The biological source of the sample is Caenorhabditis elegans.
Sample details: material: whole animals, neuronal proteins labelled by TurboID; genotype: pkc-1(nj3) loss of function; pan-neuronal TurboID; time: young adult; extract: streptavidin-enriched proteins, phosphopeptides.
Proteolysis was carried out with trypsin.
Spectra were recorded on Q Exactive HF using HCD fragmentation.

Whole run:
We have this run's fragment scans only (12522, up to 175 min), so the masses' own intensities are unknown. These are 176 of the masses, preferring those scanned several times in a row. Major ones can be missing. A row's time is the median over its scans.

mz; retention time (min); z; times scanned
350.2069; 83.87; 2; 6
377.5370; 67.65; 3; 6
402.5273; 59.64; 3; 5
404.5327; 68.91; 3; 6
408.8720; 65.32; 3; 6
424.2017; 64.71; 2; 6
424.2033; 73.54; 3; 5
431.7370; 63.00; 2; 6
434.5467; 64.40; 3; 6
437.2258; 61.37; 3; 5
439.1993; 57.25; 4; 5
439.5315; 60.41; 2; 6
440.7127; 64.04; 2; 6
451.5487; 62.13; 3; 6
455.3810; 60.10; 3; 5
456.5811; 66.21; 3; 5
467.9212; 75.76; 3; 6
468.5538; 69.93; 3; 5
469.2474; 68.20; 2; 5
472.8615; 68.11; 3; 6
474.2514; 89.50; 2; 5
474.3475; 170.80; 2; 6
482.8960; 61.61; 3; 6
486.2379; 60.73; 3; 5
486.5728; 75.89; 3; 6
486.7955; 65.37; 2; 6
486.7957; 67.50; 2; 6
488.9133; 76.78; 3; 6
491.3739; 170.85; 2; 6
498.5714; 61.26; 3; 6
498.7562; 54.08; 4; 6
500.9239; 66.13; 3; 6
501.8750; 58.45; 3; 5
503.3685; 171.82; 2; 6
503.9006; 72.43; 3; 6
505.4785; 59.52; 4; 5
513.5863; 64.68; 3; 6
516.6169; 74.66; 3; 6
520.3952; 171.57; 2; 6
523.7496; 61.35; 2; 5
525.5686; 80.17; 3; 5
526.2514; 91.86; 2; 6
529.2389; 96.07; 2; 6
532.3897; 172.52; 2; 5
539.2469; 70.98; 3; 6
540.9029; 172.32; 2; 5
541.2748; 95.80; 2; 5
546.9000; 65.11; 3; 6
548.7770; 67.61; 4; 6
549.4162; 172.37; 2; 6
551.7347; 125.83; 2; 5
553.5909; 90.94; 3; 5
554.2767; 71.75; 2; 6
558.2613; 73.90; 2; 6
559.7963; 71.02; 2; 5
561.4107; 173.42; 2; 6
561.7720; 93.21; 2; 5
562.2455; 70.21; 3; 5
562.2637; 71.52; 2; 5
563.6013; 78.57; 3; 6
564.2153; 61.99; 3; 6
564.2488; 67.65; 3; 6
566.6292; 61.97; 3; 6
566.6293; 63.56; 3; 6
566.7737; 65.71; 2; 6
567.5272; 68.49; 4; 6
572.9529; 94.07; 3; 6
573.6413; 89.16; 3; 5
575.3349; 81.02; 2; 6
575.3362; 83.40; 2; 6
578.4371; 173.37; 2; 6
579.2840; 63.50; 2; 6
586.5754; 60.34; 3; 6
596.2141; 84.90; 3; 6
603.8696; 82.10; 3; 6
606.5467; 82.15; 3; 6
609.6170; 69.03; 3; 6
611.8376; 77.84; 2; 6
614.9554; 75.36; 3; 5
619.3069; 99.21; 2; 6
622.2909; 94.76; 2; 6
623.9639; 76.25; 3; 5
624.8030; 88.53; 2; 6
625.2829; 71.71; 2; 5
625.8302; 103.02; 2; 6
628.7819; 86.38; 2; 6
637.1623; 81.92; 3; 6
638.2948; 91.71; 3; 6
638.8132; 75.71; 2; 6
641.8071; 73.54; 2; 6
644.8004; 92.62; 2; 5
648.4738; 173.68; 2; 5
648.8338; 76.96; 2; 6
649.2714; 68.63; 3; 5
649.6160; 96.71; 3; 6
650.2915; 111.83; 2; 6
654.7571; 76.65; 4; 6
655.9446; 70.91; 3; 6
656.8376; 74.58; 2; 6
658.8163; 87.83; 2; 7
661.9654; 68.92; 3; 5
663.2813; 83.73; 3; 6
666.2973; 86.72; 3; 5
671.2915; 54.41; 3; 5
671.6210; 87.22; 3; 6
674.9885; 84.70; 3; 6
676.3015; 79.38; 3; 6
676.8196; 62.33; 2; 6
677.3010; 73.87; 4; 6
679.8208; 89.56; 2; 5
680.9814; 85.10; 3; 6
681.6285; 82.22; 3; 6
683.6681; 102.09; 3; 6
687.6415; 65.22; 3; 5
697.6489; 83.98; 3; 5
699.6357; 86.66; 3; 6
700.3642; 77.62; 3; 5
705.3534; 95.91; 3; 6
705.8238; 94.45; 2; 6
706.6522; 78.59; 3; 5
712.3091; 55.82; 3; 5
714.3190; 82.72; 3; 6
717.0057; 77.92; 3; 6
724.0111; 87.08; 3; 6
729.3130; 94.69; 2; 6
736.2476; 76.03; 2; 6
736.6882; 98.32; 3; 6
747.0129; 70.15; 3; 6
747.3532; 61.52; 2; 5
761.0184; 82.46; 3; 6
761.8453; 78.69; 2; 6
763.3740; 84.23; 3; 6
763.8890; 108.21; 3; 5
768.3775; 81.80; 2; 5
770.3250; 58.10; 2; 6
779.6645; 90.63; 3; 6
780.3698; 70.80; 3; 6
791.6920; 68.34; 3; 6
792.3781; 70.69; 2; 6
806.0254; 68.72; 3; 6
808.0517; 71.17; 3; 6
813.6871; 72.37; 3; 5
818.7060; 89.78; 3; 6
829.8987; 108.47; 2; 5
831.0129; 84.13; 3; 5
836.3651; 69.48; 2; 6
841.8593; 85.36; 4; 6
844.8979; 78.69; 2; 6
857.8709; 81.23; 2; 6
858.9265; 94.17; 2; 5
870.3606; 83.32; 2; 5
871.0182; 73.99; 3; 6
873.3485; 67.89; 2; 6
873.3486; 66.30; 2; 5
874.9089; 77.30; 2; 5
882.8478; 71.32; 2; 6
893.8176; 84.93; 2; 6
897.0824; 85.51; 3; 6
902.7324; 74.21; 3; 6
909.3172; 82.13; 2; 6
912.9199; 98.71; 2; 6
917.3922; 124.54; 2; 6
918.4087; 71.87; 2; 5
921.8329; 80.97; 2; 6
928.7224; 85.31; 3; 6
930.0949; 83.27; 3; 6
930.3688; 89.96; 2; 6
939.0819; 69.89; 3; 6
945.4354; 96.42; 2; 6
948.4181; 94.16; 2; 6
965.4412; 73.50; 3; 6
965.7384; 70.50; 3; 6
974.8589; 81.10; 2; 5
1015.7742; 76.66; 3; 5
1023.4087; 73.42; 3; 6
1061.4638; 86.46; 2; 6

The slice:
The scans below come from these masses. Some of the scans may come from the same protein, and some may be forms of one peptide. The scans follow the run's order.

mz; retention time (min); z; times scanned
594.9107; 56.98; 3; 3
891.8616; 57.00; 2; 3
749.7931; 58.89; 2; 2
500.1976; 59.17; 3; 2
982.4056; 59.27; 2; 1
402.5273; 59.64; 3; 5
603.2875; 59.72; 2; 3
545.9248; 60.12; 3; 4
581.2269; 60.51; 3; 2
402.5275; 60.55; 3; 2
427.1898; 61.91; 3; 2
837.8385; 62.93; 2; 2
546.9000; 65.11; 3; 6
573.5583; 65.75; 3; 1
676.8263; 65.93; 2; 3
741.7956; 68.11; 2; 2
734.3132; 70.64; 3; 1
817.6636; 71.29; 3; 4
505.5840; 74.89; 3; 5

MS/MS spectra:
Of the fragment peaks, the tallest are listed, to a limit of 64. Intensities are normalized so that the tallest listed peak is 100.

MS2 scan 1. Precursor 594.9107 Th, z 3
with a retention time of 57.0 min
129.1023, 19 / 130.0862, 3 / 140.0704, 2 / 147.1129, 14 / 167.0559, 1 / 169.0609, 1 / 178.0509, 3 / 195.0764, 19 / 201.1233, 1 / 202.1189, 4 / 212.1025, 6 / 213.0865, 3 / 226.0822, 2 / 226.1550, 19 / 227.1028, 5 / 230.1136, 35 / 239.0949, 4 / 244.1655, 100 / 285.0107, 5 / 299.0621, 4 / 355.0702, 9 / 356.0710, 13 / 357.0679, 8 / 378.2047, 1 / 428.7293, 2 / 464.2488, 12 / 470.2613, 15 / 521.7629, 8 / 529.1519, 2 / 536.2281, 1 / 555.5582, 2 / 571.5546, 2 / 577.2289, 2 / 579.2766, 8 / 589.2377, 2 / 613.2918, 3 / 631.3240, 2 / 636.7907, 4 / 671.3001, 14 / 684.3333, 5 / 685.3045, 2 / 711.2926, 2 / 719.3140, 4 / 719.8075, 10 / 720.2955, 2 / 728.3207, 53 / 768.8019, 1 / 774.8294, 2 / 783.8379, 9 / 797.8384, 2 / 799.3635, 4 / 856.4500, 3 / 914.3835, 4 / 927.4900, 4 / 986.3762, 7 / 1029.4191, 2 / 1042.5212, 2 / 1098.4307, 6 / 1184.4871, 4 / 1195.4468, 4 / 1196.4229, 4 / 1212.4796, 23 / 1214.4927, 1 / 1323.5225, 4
Likeliest peptide: TQNS(ph)DDDATREPEPK
Match probability: 0.99
Annotation:
y2: 244.1655
y13-H3PO4 2+: 728.3207
b2: 230.1136
y2-H2O: 226.1550
y1-H2O: 129.1023
y4: 470.2613
y1: 147.1129
y12-H3PO4 2+: 671.3001
y8 2+: 464.2488
y9 2+: 521.7629
y10 2+: 579.2766
b2-H2O: 212.1025
internal EP: 227.1028
y11 2+: 636.7907
a2: 202.1189
y8: 927.4900
y1-NH3: 130.0862
y7: 856.4500
b2-NH3: 213.0865
parent-NH3 3+: 589.2377
y7 2+: 428.7293
y12 2+: 720.2955
y9: 1042.5212
y6 2+: 378.2047
y13-NH3 2+: 768.8019

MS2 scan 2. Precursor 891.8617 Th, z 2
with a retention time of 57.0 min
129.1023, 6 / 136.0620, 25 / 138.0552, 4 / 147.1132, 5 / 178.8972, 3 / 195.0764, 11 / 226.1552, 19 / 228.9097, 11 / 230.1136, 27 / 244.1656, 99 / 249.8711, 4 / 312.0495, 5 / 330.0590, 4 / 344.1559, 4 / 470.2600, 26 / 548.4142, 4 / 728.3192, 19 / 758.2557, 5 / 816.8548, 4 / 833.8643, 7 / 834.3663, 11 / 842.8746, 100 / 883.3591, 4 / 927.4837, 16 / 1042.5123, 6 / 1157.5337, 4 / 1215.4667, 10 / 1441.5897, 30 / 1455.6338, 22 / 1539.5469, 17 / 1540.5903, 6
Same neutral mass as scan 1, in a different charge state and at about the same time. The peaks in common include that scan's b2, y1, y2, y4, y8 and y9.
Likeliest peptide: TQNS(ph)DDDATREPEPK
Match probability: 0.99
Annotation:
parent-H3PO4 2+: 842.8746
y2: 244.1656
b13-H3PO4: 1441.5897
b2: 230.1136
y4: 470.2600
y13-H3PO4: 1455.6338
y13-H3PO4 2+: 728.3192
y2-H2O: 226.1552
b13: 1539.5469
y8: 927.4837
y9: 1042.5123
y1-H2O: 129.1023
y1: 147.1132
b7-H3PO4: 758.2557
parent-NH3 2+: 883.3591
y10: 1157.5337
b3: 344.1559

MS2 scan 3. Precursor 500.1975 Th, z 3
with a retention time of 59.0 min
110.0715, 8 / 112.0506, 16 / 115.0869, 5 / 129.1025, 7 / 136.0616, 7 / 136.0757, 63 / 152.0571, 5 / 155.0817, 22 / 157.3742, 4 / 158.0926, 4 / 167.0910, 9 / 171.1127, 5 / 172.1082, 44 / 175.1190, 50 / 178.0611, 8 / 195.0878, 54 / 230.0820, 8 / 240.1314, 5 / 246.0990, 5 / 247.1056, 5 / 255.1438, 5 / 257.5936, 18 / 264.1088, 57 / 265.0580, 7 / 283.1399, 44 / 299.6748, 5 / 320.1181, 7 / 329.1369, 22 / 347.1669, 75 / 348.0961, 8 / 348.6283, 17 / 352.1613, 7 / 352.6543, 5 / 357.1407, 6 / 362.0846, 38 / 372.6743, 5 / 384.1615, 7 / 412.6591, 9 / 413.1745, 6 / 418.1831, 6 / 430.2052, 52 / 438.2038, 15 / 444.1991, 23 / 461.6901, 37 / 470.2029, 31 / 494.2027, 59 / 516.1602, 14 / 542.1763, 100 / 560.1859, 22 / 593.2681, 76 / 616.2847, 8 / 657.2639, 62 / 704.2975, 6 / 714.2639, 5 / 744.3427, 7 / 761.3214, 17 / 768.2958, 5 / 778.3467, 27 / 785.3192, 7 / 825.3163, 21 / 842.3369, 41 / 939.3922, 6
Likeliest peptide: GHS(ph)PTPGQYM(ox)GDR
Match probability: 0.99
Annotation:
b5-H2O: 542.1763
y5-CH4SO: 593.2681
y3: 347.1669
imm Y: 136.0757
y5: 657.2639
y4: 494.2027
b3-H3PO4: 264.1088
b2: 195.0878
y4-CH4SO: 430.2052
y1: 175.1190
internal PGQ: 283.1399
y7: 842.3369
b3: 362.0846
y8-NH3 2+: 461.6901
y8 2+: 470.2029
y7-CH4SO: 778.3467
y5 2+: 329.1369
internal PG: 155.0817
b5: 560.1859
y7-NH3: 825.3163
b7-H2O 2+: 348.6283
y8-CH4SO 2+: 438.2038
b8-H2O 2+: 412.6591
a2: 167.0910
imm H: 110.0715
b7-H3PO4: 616.2847
y6: 785.3192
b6-H2O 2+: 320.1181
internal S(ph)P: 265.0580
b8-H3PO4: 744.3427
y6-H2O 2+: 384.1615
y8: 939.3922
y6-NH3: 768.2958
b7: 714.2639
b8-H3PO4 2+: 372.6743
y1-NH3: 158.0926

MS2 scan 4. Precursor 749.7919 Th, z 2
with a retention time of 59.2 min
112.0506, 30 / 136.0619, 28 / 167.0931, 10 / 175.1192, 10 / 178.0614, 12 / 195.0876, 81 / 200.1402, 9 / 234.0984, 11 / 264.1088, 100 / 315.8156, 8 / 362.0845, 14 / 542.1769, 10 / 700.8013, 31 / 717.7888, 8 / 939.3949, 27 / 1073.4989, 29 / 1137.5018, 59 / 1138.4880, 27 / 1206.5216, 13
The same neutral mass as scan 3, in a different charge state and at about the same time. The peaks in common include scan 3's b2, b3, y1 and y8.
Likeliest peptide: GHS(ph)PTPGQYM(ox)GDR
Match probability: 0.90
Annotation:
b3-H3PO4: 264.1088
b2: 195.0876
y10: 1137.5018
parent-H3PO4 2+: 700.8013
y10-CH4SO: 1073.4989
y8: 939.3949
b3: 362.0845
y11-H3PO4: 1206.5216
b5-H2O: 542.1769
y1: 175.1192
a2: 167.0931
parent-CH4SO 2+: 717.7888

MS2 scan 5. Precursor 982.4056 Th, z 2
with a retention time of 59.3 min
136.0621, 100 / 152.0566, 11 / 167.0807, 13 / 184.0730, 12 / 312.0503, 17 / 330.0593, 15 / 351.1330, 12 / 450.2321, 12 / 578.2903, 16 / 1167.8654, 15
Likeliest peptide: QTVS(ph)PQM(ox)TSGSADGASSTR
Match probability: 0.25
Not ruled out: QTVSPQM(ox)TSGS(ph)ADGASSTR (confidence 0.10); QTVSPQM(ox)TS(ph)GSADGASSTR (confidence 0.10); QTVSPQM(ox)T(ph)SGSADGASSTR (confidence 0.05)
Annotation for the first candidate:
y6: 578.2903
y4: 450.2321

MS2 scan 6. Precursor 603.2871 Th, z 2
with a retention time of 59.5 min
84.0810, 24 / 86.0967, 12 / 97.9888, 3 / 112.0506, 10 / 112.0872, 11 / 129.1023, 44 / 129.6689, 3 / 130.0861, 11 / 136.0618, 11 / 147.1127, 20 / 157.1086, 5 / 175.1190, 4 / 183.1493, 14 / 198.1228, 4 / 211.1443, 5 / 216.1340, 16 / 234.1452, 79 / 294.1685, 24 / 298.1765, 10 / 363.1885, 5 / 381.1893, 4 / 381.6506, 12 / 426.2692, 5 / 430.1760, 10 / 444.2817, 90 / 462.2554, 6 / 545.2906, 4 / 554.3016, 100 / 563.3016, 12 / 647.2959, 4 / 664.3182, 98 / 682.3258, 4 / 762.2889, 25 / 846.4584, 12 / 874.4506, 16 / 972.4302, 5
Likeliest peptide: RHS(ph)VSDPISK
Match probability: 0.90
Not ruled out: RHSVS(ph)DPISK (confidence 0.10)
Annotation for the first candidate:
parent-H3PO4 2+: 554.3016
b6-H3PO4: 664.3182
y4: 444.2817
y2: 234.1452
y1-H2O: 129.1023
b6: 762.2889
imm K-NH3: 84.0810
b2: 294.1685
y1: 147.1127
b8-H3PO4: 874.4506
y2-H2O: 216.1340
internal PI-CO: 183.1493
imm L/I: 86.0967
b6 2+: 381.6506
imm R-NH3: 112.0872
y1-NH3: 130.0861
b7 2+: 430.1760
internal PIS: 298.1765
b4-H3PO4: 462.2554
internal PI: 211.1443
y4-H2O: 426.2692
b3-H3PO4: 363.1885
b8: 972.4302
b7-H3PO4 2+: 381.1893

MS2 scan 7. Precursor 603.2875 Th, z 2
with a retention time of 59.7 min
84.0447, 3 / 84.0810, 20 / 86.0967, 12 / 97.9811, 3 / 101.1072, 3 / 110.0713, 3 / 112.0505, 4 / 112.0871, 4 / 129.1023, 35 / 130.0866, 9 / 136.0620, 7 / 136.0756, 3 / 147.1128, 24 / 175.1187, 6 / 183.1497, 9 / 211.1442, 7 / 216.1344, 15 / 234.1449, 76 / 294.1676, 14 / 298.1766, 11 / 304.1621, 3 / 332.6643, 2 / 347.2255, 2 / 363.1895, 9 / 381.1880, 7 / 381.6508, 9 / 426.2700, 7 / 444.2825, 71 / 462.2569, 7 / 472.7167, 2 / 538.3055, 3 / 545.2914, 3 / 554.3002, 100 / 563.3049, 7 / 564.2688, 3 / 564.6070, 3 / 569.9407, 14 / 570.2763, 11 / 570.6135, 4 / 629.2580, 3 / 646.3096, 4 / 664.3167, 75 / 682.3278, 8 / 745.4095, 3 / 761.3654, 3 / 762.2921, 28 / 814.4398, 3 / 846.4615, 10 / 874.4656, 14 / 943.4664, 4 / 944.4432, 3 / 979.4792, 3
The same precursor as scan 6 and at about the same time. The peaks in common include that scan's b2, b6, b6 2+, y1, y2 and y4.
Likeliest peptide: RHS(ph)VSDPISK
Match probability: 0.99
Annotation:
parent-H3PO4 2+: 554.3002
y2: 234.1449
b6-H3PO4: 664.3167
y4: 444.2825
y1-H2O: 129.1023
b6: 762.2921
y1: 147.1128
imm K-NH3: 84.0810
y2-H2O: 216.1344
b2: 294.1676
imm L/I: 86.0967
internal PIS: 298.1766
b3-H3PO4: 363.1895
b6 2+: 381.6508
y1-NH3: 130.0866
internal PI-CO: 183.1497
y4-H2O: 426.2700
b4-H3PO4: 462.2569
internal PI: 211.1442
b7-H3PO4 2+: 381.1880
imm R-NH3: 112.0871
imm H: 110.0713
b7-H3PO4: 761.3654
imm K: 101.1072
b5-H2O: 629.2580
y7: 745.4095
y3: 347.2255
b6-H3PO4 2+: 332.6643

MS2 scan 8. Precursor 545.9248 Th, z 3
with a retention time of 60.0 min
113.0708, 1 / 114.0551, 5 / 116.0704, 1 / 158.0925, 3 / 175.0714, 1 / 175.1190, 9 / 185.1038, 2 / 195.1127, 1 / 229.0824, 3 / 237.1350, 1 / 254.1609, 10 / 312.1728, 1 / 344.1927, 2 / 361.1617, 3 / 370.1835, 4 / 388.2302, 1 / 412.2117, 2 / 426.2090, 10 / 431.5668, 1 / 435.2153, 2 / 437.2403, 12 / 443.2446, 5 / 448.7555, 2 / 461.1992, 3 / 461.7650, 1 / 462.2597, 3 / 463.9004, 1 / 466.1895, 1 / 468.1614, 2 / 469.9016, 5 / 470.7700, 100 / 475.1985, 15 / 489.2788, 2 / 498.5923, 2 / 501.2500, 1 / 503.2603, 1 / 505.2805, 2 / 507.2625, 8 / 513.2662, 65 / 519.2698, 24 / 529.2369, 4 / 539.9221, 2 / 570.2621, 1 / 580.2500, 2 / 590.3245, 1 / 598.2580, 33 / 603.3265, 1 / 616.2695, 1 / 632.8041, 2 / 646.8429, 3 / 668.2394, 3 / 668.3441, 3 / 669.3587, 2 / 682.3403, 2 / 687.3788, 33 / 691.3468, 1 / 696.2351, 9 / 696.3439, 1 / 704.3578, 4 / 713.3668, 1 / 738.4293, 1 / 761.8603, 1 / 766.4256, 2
Likeliest peptide: (ac)-ADSGRS(ph)PRPTTGGVR
Match probability: 0.99
Annotation:
y9 2+: 470.7700
parent-H3PO4 3+: 513.2662
b6-H3PO4: 598.2580
y7: 687.3788
b8 2+: 475.1985
b8-H3PO4 2+: 426.2090
internal PR: 254.1609
y1: 175.1190
b6: 696.2351
y13 3+: 469.9016
b1: 114.0551
b5: 529.2369
a6: 668.2394
y9-NH3 2+: 462.2597
b2: 229.0824
y1-NH3: 158.0925
y10-H3PO4 2+: 505.2805
parent-H2O 3+: 539.9221
y7 2+: 344.1927
b13-H3PO4 2+: 632.8041
b14-H3PO4 2+: 682.3403
internal SGRS(ph): 468.1614
y5: 489.2788
y6: 590.3245
b8-H2O 2+: 466.1895
y4: 388.2302
y9-H2O 2+: 461.7650
y14 2+: 761.8603

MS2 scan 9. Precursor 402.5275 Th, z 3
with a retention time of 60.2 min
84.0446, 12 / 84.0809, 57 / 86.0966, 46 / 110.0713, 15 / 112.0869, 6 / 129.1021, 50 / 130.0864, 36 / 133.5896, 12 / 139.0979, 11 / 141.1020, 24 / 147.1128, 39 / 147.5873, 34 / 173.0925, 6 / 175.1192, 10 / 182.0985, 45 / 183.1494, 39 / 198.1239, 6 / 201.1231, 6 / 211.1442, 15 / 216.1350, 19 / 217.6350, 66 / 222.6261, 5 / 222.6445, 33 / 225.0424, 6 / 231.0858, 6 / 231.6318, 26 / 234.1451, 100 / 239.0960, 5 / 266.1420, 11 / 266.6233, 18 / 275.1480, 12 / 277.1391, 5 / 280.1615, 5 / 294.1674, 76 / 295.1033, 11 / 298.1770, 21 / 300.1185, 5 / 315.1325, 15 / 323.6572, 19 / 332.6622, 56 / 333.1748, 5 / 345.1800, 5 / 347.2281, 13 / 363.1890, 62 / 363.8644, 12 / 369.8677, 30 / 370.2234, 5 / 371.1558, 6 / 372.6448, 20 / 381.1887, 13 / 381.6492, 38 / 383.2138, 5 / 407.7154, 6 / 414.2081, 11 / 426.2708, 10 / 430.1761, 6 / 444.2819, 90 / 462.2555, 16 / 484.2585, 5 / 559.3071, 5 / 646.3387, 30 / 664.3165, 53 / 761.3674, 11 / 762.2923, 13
Same neutral mass as scan 7, at another charge and at about the same time. The peaks in common include that scan's b2, b6, b6 2+, y1, y2, y3 and y4.
Likeliest peptide: RHS(ph)VSDPISK
Match probability: 0.99
Annotation:
y2: 234.1451
y4: 444.2819
b2: 294.1674
b3-H3PO4: 363.1890
imm K-NH3: 84.0809
b6-H3PO4 2+: 332.6622
b6-H3PO4: 664.3165
y1-H2O: 129.1021
imm L/I: 86.0966
b3-H3PO4 2+: 182.0985
y1: 147.1128
internal PI-CO: 183.1494
b6 2+: 381.6492
y1-NH3: 130.0864
b2 2+: 147.5873
y4 2+: 222.6445
parent-H3PO4 3+: 369.8677
y6: 646.3387
b4-H3PO4 2+: 231.6318
internal PIS: 298.1770
b6-H2O 2+: 372.6448
y2-H2O: 216.1350
b4-H3PO4: 462.2555
b5-H2O 2+: 315.1325
imm H: 110.0713
internal PI: 211.1442
y3: 347.2281
b6: 762.2923
b7-H3PO4 2+: 381.1887
b5-H3PO4 2+: 275.1480
b7-H3PO4: 761.3674
y4-H2O: 426.2708
y8-H3PO4 2+: 407.7154
imm R-NH3: 112.0869
internal IS: 201.1231
b3 2+: 231.0858
b7 2+: 430.1761
y5: 559.3071
y5 2+: 280.1615
b2-NH3: 277.1391
internal SDP: 300.1185

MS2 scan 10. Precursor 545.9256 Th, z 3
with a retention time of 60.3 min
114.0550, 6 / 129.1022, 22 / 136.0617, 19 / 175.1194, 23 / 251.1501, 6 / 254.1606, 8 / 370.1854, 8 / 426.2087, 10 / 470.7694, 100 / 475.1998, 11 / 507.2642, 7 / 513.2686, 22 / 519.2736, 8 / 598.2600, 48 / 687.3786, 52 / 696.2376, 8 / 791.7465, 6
The same precursor as scan 8 and at about the same time. Recurring here: that scan's b1, b6, b8 2+, y1, y7 and y9 2+.
Likeliest peptide: (ac)-ADSGRS(ph)PRPTTGGVR
Match probability: 0.85
Not ruled out: (ac)-ADS(ph)GRSPRPTTGGVR (confidence 0.05)
Annotation for the first candidate:
y9 2+: 470.7694
y7: 687.3786
b6-H3PO4: 598.2600
y1: 175.1194
parent-H3PO4 3+: 513.2686
b8 2+: 475.1998
b8-H3PO4 2+: 426.2087
internal PR: 254.1606
b6: 696.2376
b1: 114.0550

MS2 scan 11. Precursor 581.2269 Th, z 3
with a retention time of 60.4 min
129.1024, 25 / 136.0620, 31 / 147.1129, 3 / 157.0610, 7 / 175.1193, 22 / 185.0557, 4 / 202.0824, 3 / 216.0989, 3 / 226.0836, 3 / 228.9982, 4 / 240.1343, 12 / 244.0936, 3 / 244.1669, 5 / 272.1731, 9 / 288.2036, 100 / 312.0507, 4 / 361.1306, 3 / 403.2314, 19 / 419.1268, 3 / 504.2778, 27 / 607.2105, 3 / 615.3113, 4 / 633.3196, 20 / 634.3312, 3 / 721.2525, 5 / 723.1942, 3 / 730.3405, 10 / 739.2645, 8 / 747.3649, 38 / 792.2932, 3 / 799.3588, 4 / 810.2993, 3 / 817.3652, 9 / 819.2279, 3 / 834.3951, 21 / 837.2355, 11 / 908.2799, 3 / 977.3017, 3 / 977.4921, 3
Likeliest peptide: DS(ph)SHDTNASNETDIR
Match probability: 0.70
Not ruled out: DSS(ph)HDTNASNETDIR (confidence 0.25)
Annotation for the first candidate:
y2: 288.2036
y6: 747.3649
y4: 504.2778
y1: 175.1193
y7: 834.3951
y5: 633.3196
y3: 403.2314
b7: 837.2355
y6-NH3: 730.3405
y7-NH3: 817.3652
b7-H3PO4: 739.2645
y5-H2O: 615.3113
b2-H3PO4: 185.0557
internal SN: 202.0824
internal NE-H2O: 226.0836
b8: 908.2799
b6: 723.1942
internal NE: 244.0936
b9-H2O: 977.3017
b8-H3PO4: 810.2993
internal TN: 216.0989
b7 2+: 419.1268
b7-H2O: 819.2279

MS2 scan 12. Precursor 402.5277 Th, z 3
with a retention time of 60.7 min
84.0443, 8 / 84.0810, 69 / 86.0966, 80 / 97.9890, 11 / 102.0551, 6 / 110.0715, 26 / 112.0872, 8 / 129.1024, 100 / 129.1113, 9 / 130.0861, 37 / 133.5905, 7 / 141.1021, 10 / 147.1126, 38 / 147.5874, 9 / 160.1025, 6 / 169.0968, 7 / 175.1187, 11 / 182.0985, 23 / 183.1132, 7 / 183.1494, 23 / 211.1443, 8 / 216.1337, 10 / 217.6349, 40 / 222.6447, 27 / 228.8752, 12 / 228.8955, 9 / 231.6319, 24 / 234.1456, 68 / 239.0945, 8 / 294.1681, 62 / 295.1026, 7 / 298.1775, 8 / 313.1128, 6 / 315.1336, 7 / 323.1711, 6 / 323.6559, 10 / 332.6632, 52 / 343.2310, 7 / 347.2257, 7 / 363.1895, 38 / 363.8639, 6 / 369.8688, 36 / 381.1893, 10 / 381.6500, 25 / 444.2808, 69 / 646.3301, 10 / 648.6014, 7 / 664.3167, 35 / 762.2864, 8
The same precursor as scan 9. Shared peaks include scan 9's b6, b6 2+, y1, y2, y3, y4, y4 2+ and y6.
Likeliest peptide: RHS(ph)VSDPISK
Match probability: 0.99
Annotation:
y1-H2O: 129.1024
imm L/I: 86.0966
y4: 444.2808
imm K-NH3: 84.0810
y2: 234.1456
b2: 294.1681
b6-H3PO4 2+: 332.6632
b3-H3PO4: 363.1895
y1: 147.1126
y1-NH3: 130.0861
parent-H3PO4 3+: 369.8688
b6-H3PO4: 664.3167
y4 2+: 222.6447
imm H: 110.0715
b6 2+: 381.6500
b4-H3PO4 2+: 231.6319
internal PI-CO: 183.1494
b3-H3PO4 2+: 182.0985
b7-H3PO4 2+: 381.1893
y6: 646.3301
y2-H2O: 216.1337
a1: 129.1113
b2 2+: 147.5874
b6: 762.2864
internal PI: 211.1443
internal PIS: 298.1775
imm R-NH3: 112.0872
y3: 347.2257
b5-H2O 2+: 315.1336

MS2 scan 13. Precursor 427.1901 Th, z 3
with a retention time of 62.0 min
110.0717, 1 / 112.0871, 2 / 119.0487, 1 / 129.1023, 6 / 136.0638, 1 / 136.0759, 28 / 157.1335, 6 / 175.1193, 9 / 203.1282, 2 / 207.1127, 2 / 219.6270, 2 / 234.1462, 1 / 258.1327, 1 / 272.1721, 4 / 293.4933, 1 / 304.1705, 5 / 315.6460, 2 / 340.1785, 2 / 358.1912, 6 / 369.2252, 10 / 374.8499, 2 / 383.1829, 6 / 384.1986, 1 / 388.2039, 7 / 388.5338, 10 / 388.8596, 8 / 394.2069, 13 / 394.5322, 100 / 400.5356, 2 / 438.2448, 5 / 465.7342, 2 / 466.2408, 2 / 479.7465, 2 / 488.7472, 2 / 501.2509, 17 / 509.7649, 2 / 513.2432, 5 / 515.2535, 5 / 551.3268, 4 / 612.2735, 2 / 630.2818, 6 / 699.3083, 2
Likeliest peptide: unidentified

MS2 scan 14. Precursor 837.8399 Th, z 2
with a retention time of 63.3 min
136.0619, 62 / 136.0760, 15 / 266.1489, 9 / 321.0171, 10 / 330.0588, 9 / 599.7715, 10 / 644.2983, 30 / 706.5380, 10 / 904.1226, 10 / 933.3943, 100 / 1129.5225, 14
Likeliest peptide: unidentified

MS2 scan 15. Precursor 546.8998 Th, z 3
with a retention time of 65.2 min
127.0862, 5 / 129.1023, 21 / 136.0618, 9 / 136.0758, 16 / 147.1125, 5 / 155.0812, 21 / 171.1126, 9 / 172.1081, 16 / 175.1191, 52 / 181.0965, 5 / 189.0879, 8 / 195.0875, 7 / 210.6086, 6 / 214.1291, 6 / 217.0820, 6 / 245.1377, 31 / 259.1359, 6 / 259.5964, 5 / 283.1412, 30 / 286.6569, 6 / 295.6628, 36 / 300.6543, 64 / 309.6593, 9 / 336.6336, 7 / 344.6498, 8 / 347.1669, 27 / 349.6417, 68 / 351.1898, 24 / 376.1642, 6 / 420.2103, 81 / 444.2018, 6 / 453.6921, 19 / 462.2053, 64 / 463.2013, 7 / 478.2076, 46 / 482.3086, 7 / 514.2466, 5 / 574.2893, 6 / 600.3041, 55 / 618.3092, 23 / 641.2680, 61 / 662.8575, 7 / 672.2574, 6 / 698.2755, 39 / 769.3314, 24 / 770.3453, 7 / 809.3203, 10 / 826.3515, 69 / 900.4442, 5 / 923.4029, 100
Likeliest peptide: RGHS(ph)PTPGQYMGDR
Match probability: 0.99
Annotation:
y8: 923.4029
b4-H3PO4: 420.2103
y7: 826.3515
b6-H2O 2+: 349.6417
y8 2+: 462.2053
y5: 641.2680
y1: 175.1191
y4: 478.2076
b6-H2O: 698.2755
internal PGQ: 283.1412
y3: 347.1669
y6: 769.3314
b3: 351.1898
b6-H3PO4: 618.3092
internal PG: 155.0812
y8-NH3 2+: 453.6921
imm Y: 136.0758
y7-NH3: 809.3203
b6-H3PO4 2+: 309.6593
internal GH: 195.0875
y6-H2O 2+: 376.1642
b5-H3PO4 2+: 259.1359
b4-H3PO4 2+: 210.6086
b2: 214.1291
b9-H3PO4: 900.4442
b4 2+: 259.5964
internal PG-CO: 127.0862

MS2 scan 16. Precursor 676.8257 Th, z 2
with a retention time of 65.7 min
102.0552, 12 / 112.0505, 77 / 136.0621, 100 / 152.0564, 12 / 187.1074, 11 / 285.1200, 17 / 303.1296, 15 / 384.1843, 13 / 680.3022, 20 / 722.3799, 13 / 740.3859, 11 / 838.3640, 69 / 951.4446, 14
Likeliest peptide: VSNTISAPTS(ph)PAK
Match probability: 0.75
Not ruled out: VSNTISAPT(ph)SPAK (confidence 0.10)
Annotation for the first candidate:
y8: 838.3640
y6: 680.3022
internal SNT-H2O: 285.1200
internal SNT: 303.1296
y9: 951.4446
b4-H2O: 384.1843
b2: 187.1074
y8-H3PO4: 740.3859

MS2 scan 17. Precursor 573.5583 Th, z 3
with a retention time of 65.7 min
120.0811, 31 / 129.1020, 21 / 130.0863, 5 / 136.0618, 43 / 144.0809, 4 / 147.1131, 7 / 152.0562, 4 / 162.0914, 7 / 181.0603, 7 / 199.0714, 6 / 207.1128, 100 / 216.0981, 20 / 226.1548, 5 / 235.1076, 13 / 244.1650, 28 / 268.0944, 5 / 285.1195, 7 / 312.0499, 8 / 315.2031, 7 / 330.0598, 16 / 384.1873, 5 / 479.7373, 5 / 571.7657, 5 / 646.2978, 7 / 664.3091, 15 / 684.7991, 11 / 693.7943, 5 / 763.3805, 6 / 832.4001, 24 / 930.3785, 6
Likeliest peptide: SFEDDS(ph)PC(cam)KEEAPK
Match probability: 0.90
Annotation:
a2: 207.1128
imm F: 120.0811
y2: 244.1650
y1-H2O: 129.1020
b2: 235.1076
y3: 315.2031
y1: 147.1131
y2-H2O: 226.1548
y1-NH3: 130.0863
y10-H3PO4 2+: 571.7657
y8 2+: 479.7373
y12-H3PO4 2+: 693.7943

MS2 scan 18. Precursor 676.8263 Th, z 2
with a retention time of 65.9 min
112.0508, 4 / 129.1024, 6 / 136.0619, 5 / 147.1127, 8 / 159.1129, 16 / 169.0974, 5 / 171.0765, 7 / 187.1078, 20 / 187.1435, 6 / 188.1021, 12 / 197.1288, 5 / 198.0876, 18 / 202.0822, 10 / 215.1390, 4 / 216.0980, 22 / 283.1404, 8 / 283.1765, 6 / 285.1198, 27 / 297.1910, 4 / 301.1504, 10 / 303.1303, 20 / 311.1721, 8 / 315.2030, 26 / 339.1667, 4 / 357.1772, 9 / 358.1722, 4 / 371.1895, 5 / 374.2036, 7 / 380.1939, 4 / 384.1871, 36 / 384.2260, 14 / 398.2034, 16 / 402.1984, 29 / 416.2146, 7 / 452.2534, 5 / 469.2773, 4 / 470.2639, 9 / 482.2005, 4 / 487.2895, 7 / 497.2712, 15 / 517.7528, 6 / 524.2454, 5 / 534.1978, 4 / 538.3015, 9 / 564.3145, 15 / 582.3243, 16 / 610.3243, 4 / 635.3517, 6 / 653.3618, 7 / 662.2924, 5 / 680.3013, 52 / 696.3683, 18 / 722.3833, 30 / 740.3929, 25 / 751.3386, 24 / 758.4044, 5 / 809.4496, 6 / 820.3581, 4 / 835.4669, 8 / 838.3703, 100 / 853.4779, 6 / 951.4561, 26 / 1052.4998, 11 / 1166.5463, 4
Likeliest peptide: VSNTISAPTS(ph)PAK
Match probability: 0.99
Annotation:
y8: 838.3703
y6: 680.3013
b4-H2O: 384.1871
b4: 402.1984
internal SNT-H2O: 285.1198
y9: 951.4561
y3: 315.2030
y8-H3PO4: 740.3929
y7: 751.3386
internal NT: 216.0980
internal SNT: 303.1303
b2: 187.1078
internal NT-H2O: 198.0876
y6-H3PO4: 582.3243
a2: 159.1129
b5-H2O: 497.2712
y4-H3PO4: 384.2260
internal NT-CO: 188.1021
y10: 1052.4998
b3: 301.1504
internal SN: 202.0822
internal SAPT: 357.1772
b3-H2O: 283.1404
y1: 147.1127
internal SNTI: 416.2146
a4: 374.2036
y7-H3PO4: 653.3618
y9-H3PO4: 853.4779
y1-H2O: 129.1024
y10-H2O 2+: 517.7528
internal TI-CO: 187.1435
y6-H2O: 662.2924
b2-H2O: 169.0974
internal TI-H2O: 197.1288
y3-H2O: 297.1910
y11: 1166.5463
internal TI: 215.1390
internal PTS(ph)PA: 534.1978
y8-H2O: 820.3581
y4: 482.2005

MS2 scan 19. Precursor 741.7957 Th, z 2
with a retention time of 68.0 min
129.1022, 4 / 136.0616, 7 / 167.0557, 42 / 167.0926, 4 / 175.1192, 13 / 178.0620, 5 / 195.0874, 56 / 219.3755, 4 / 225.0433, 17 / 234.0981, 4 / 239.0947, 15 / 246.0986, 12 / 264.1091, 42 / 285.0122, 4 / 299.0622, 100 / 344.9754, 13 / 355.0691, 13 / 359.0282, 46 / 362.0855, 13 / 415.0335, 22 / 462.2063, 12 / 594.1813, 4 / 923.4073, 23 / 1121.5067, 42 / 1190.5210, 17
Relative to scan 4, this peptide measures about 15.99 Da lighter. Recurring here: that scan's b2, b3 and y1. Moved by the same mass: scan 4's y8 to 923.4073, y10 to 1121.5067.
Likeliest peptide: GHS(ph)PTPGQYMGDR
Match probability: 0.90
Annotation:
b2: 195.0874
b3-H3PO4: 264.1091
y10: 1121.5067
y8: 923.4073
y11-H3PO4: 1190.5210
b3: 362.0855
y1: 175.1192
y8 2+: 462.2063
a2: 167.0926

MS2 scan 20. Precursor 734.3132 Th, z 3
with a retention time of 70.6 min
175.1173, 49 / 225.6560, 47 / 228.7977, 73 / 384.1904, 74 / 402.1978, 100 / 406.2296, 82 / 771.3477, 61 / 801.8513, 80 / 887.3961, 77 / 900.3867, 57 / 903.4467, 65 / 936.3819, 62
Likeliest peptide: SDKAVFDGADS(ph)KEYSDSTAK
Match probability: 0.85
Annotation:
b4: 402.1978
y4: 406.2296
y15-H3PO4 2+: 801.8513
b4-H2O: 384.1904
y7: 771.3477
y8: 900.3867

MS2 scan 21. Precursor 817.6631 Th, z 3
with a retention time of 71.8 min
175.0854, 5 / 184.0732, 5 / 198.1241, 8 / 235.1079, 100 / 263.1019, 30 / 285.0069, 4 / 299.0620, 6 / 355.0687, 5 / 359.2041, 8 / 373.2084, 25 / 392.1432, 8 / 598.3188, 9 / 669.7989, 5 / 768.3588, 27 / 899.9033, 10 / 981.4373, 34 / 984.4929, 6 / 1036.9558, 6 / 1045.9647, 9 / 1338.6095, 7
Likeliest peptide: DFEYS(ph)DDEEEKEKEPQPEK
Match probability: 0.90
Annotation:
a2: 235.1079
y16-H3PO4 2+: 981.4373
b2: 263.1019
y3: 373.2084
y15-H3PO4 2+: 899.9033
y5: 598.3188
y17-H3PO4 2+: 1045.9647
b3: 392.1432
y8: 984.4929

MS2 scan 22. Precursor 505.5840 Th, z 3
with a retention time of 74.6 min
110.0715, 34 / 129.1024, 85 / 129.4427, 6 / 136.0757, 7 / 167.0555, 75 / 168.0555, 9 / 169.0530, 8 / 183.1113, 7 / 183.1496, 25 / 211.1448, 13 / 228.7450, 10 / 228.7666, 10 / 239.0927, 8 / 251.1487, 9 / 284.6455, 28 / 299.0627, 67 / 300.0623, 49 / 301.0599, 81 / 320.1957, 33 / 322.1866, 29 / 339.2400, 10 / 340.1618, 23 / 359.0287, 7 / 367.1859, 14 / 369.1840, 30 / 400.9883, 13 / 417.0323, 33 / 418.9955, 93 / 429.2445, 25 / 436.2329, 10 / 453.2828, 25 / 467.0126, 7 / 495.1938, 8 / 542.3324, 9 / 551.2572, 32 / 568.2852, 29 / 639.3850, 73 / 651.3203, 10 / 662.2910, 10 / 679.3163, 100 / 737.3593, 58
Likeliest peptide: ALHNDQVPLKNS(ph)V
Match probability: 0.99
Annotation:
b6: 679.3163
y6-H3PO4: 639.3850
y6: 737.3593
imm H: 110.0715
y6-H3PO4 2+: 320.1957
b5: 551.2572
y6 2+: 369.1840
b3: 322.1866
y4-H3PO4: 429.2445
internal PLKN: 453.2828
b6 2+: 340.1618
internal PLK: 339.2400
b4: 436.2329
b6-NH3: 662.2910
a6: 651.3203
y5-H3PO4: 542.3324
internal HNDQ: 495.1938

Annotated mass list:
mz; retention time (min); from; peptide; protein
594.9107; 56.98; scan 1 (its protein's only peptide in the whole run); TQNS(ph)DDDATREPEPK; rpn-13 (rests on one peptide)
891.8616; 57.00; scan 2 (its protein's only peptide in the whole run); TQNS(ph)DDDATREPEPK; rpn-13 (rests on one peptide)
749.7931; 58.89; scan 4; GHS(ph)PTPGQYM(ox)GDR; rsp-8
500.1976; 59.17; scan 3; GHS(ph)PTPGQYM(ox)GDR; rsp-8
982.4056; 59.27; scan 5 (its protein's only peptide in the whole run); QTVS(ph)PQM(ox)TSGSADGASSTR (only a guess); pac-1, if the peptide is right (rests on one peptide)
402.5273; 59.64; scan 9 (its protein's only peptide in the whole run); RHS(ph)VSDPISK; gspd-1 (rests on one peptide)
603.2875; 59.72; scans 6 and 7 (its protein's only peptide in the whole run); RHS(ph)VSDPISK; gspd-1 (rests on one peptide)
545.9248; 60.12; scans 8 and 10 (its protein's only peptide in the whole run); (ac)-ADSGRS(ph)PRPTTGGVR; sec-61.b (rests on one peptide)
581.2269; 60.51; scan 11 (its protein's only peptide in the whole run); DS(ph)SHDTNASNETDIR (site uncertain); maco-1 (rests on one peptide)
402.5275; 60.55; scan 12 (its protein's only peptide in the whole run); RHS(ph)VSDPISK; gspd-1 (rests on one peptide)
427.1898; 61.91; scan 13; unassigned; -
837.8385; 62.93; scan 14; unassigned; -
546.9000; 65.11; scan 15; RGHS(ph)PTPGQYMGDR; rsp-8
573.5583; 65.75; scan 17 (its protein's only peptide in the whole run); SFEDDS(ph)PC(cam)KEEAPK; del-1 (rests on one peptide)
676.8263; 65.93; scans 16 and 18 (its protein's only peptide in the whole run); VSNTISAPTS(ph)PAK; snn-1 (rests on one peptide)
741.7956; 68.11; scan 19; GHS(ph)PTPGQYMGDR; rsp-8
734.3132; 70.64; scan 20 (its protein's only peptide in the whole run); SDKAVFDGADS(ph)KEYSDSTAK; Protein kinase domain-containing protein (Q19858) (rests on one peptide)
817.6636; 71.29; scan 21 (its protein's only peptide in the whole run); DFEYS(ph)DDEEEKEKEPQPEK; nrd-1 (rests on one peptide)
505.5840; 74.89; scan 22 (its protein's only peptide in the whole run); ALHNDQVPLKNS(ph)V; zig-11 (rests on one peptide)

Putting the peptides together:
- Scans 3, 4, 15 and 19: 2 peptides of RRM domain-containing protein (rsp-8, Q9XTZ2). These scans cover residues 156-169 of its 309 residues.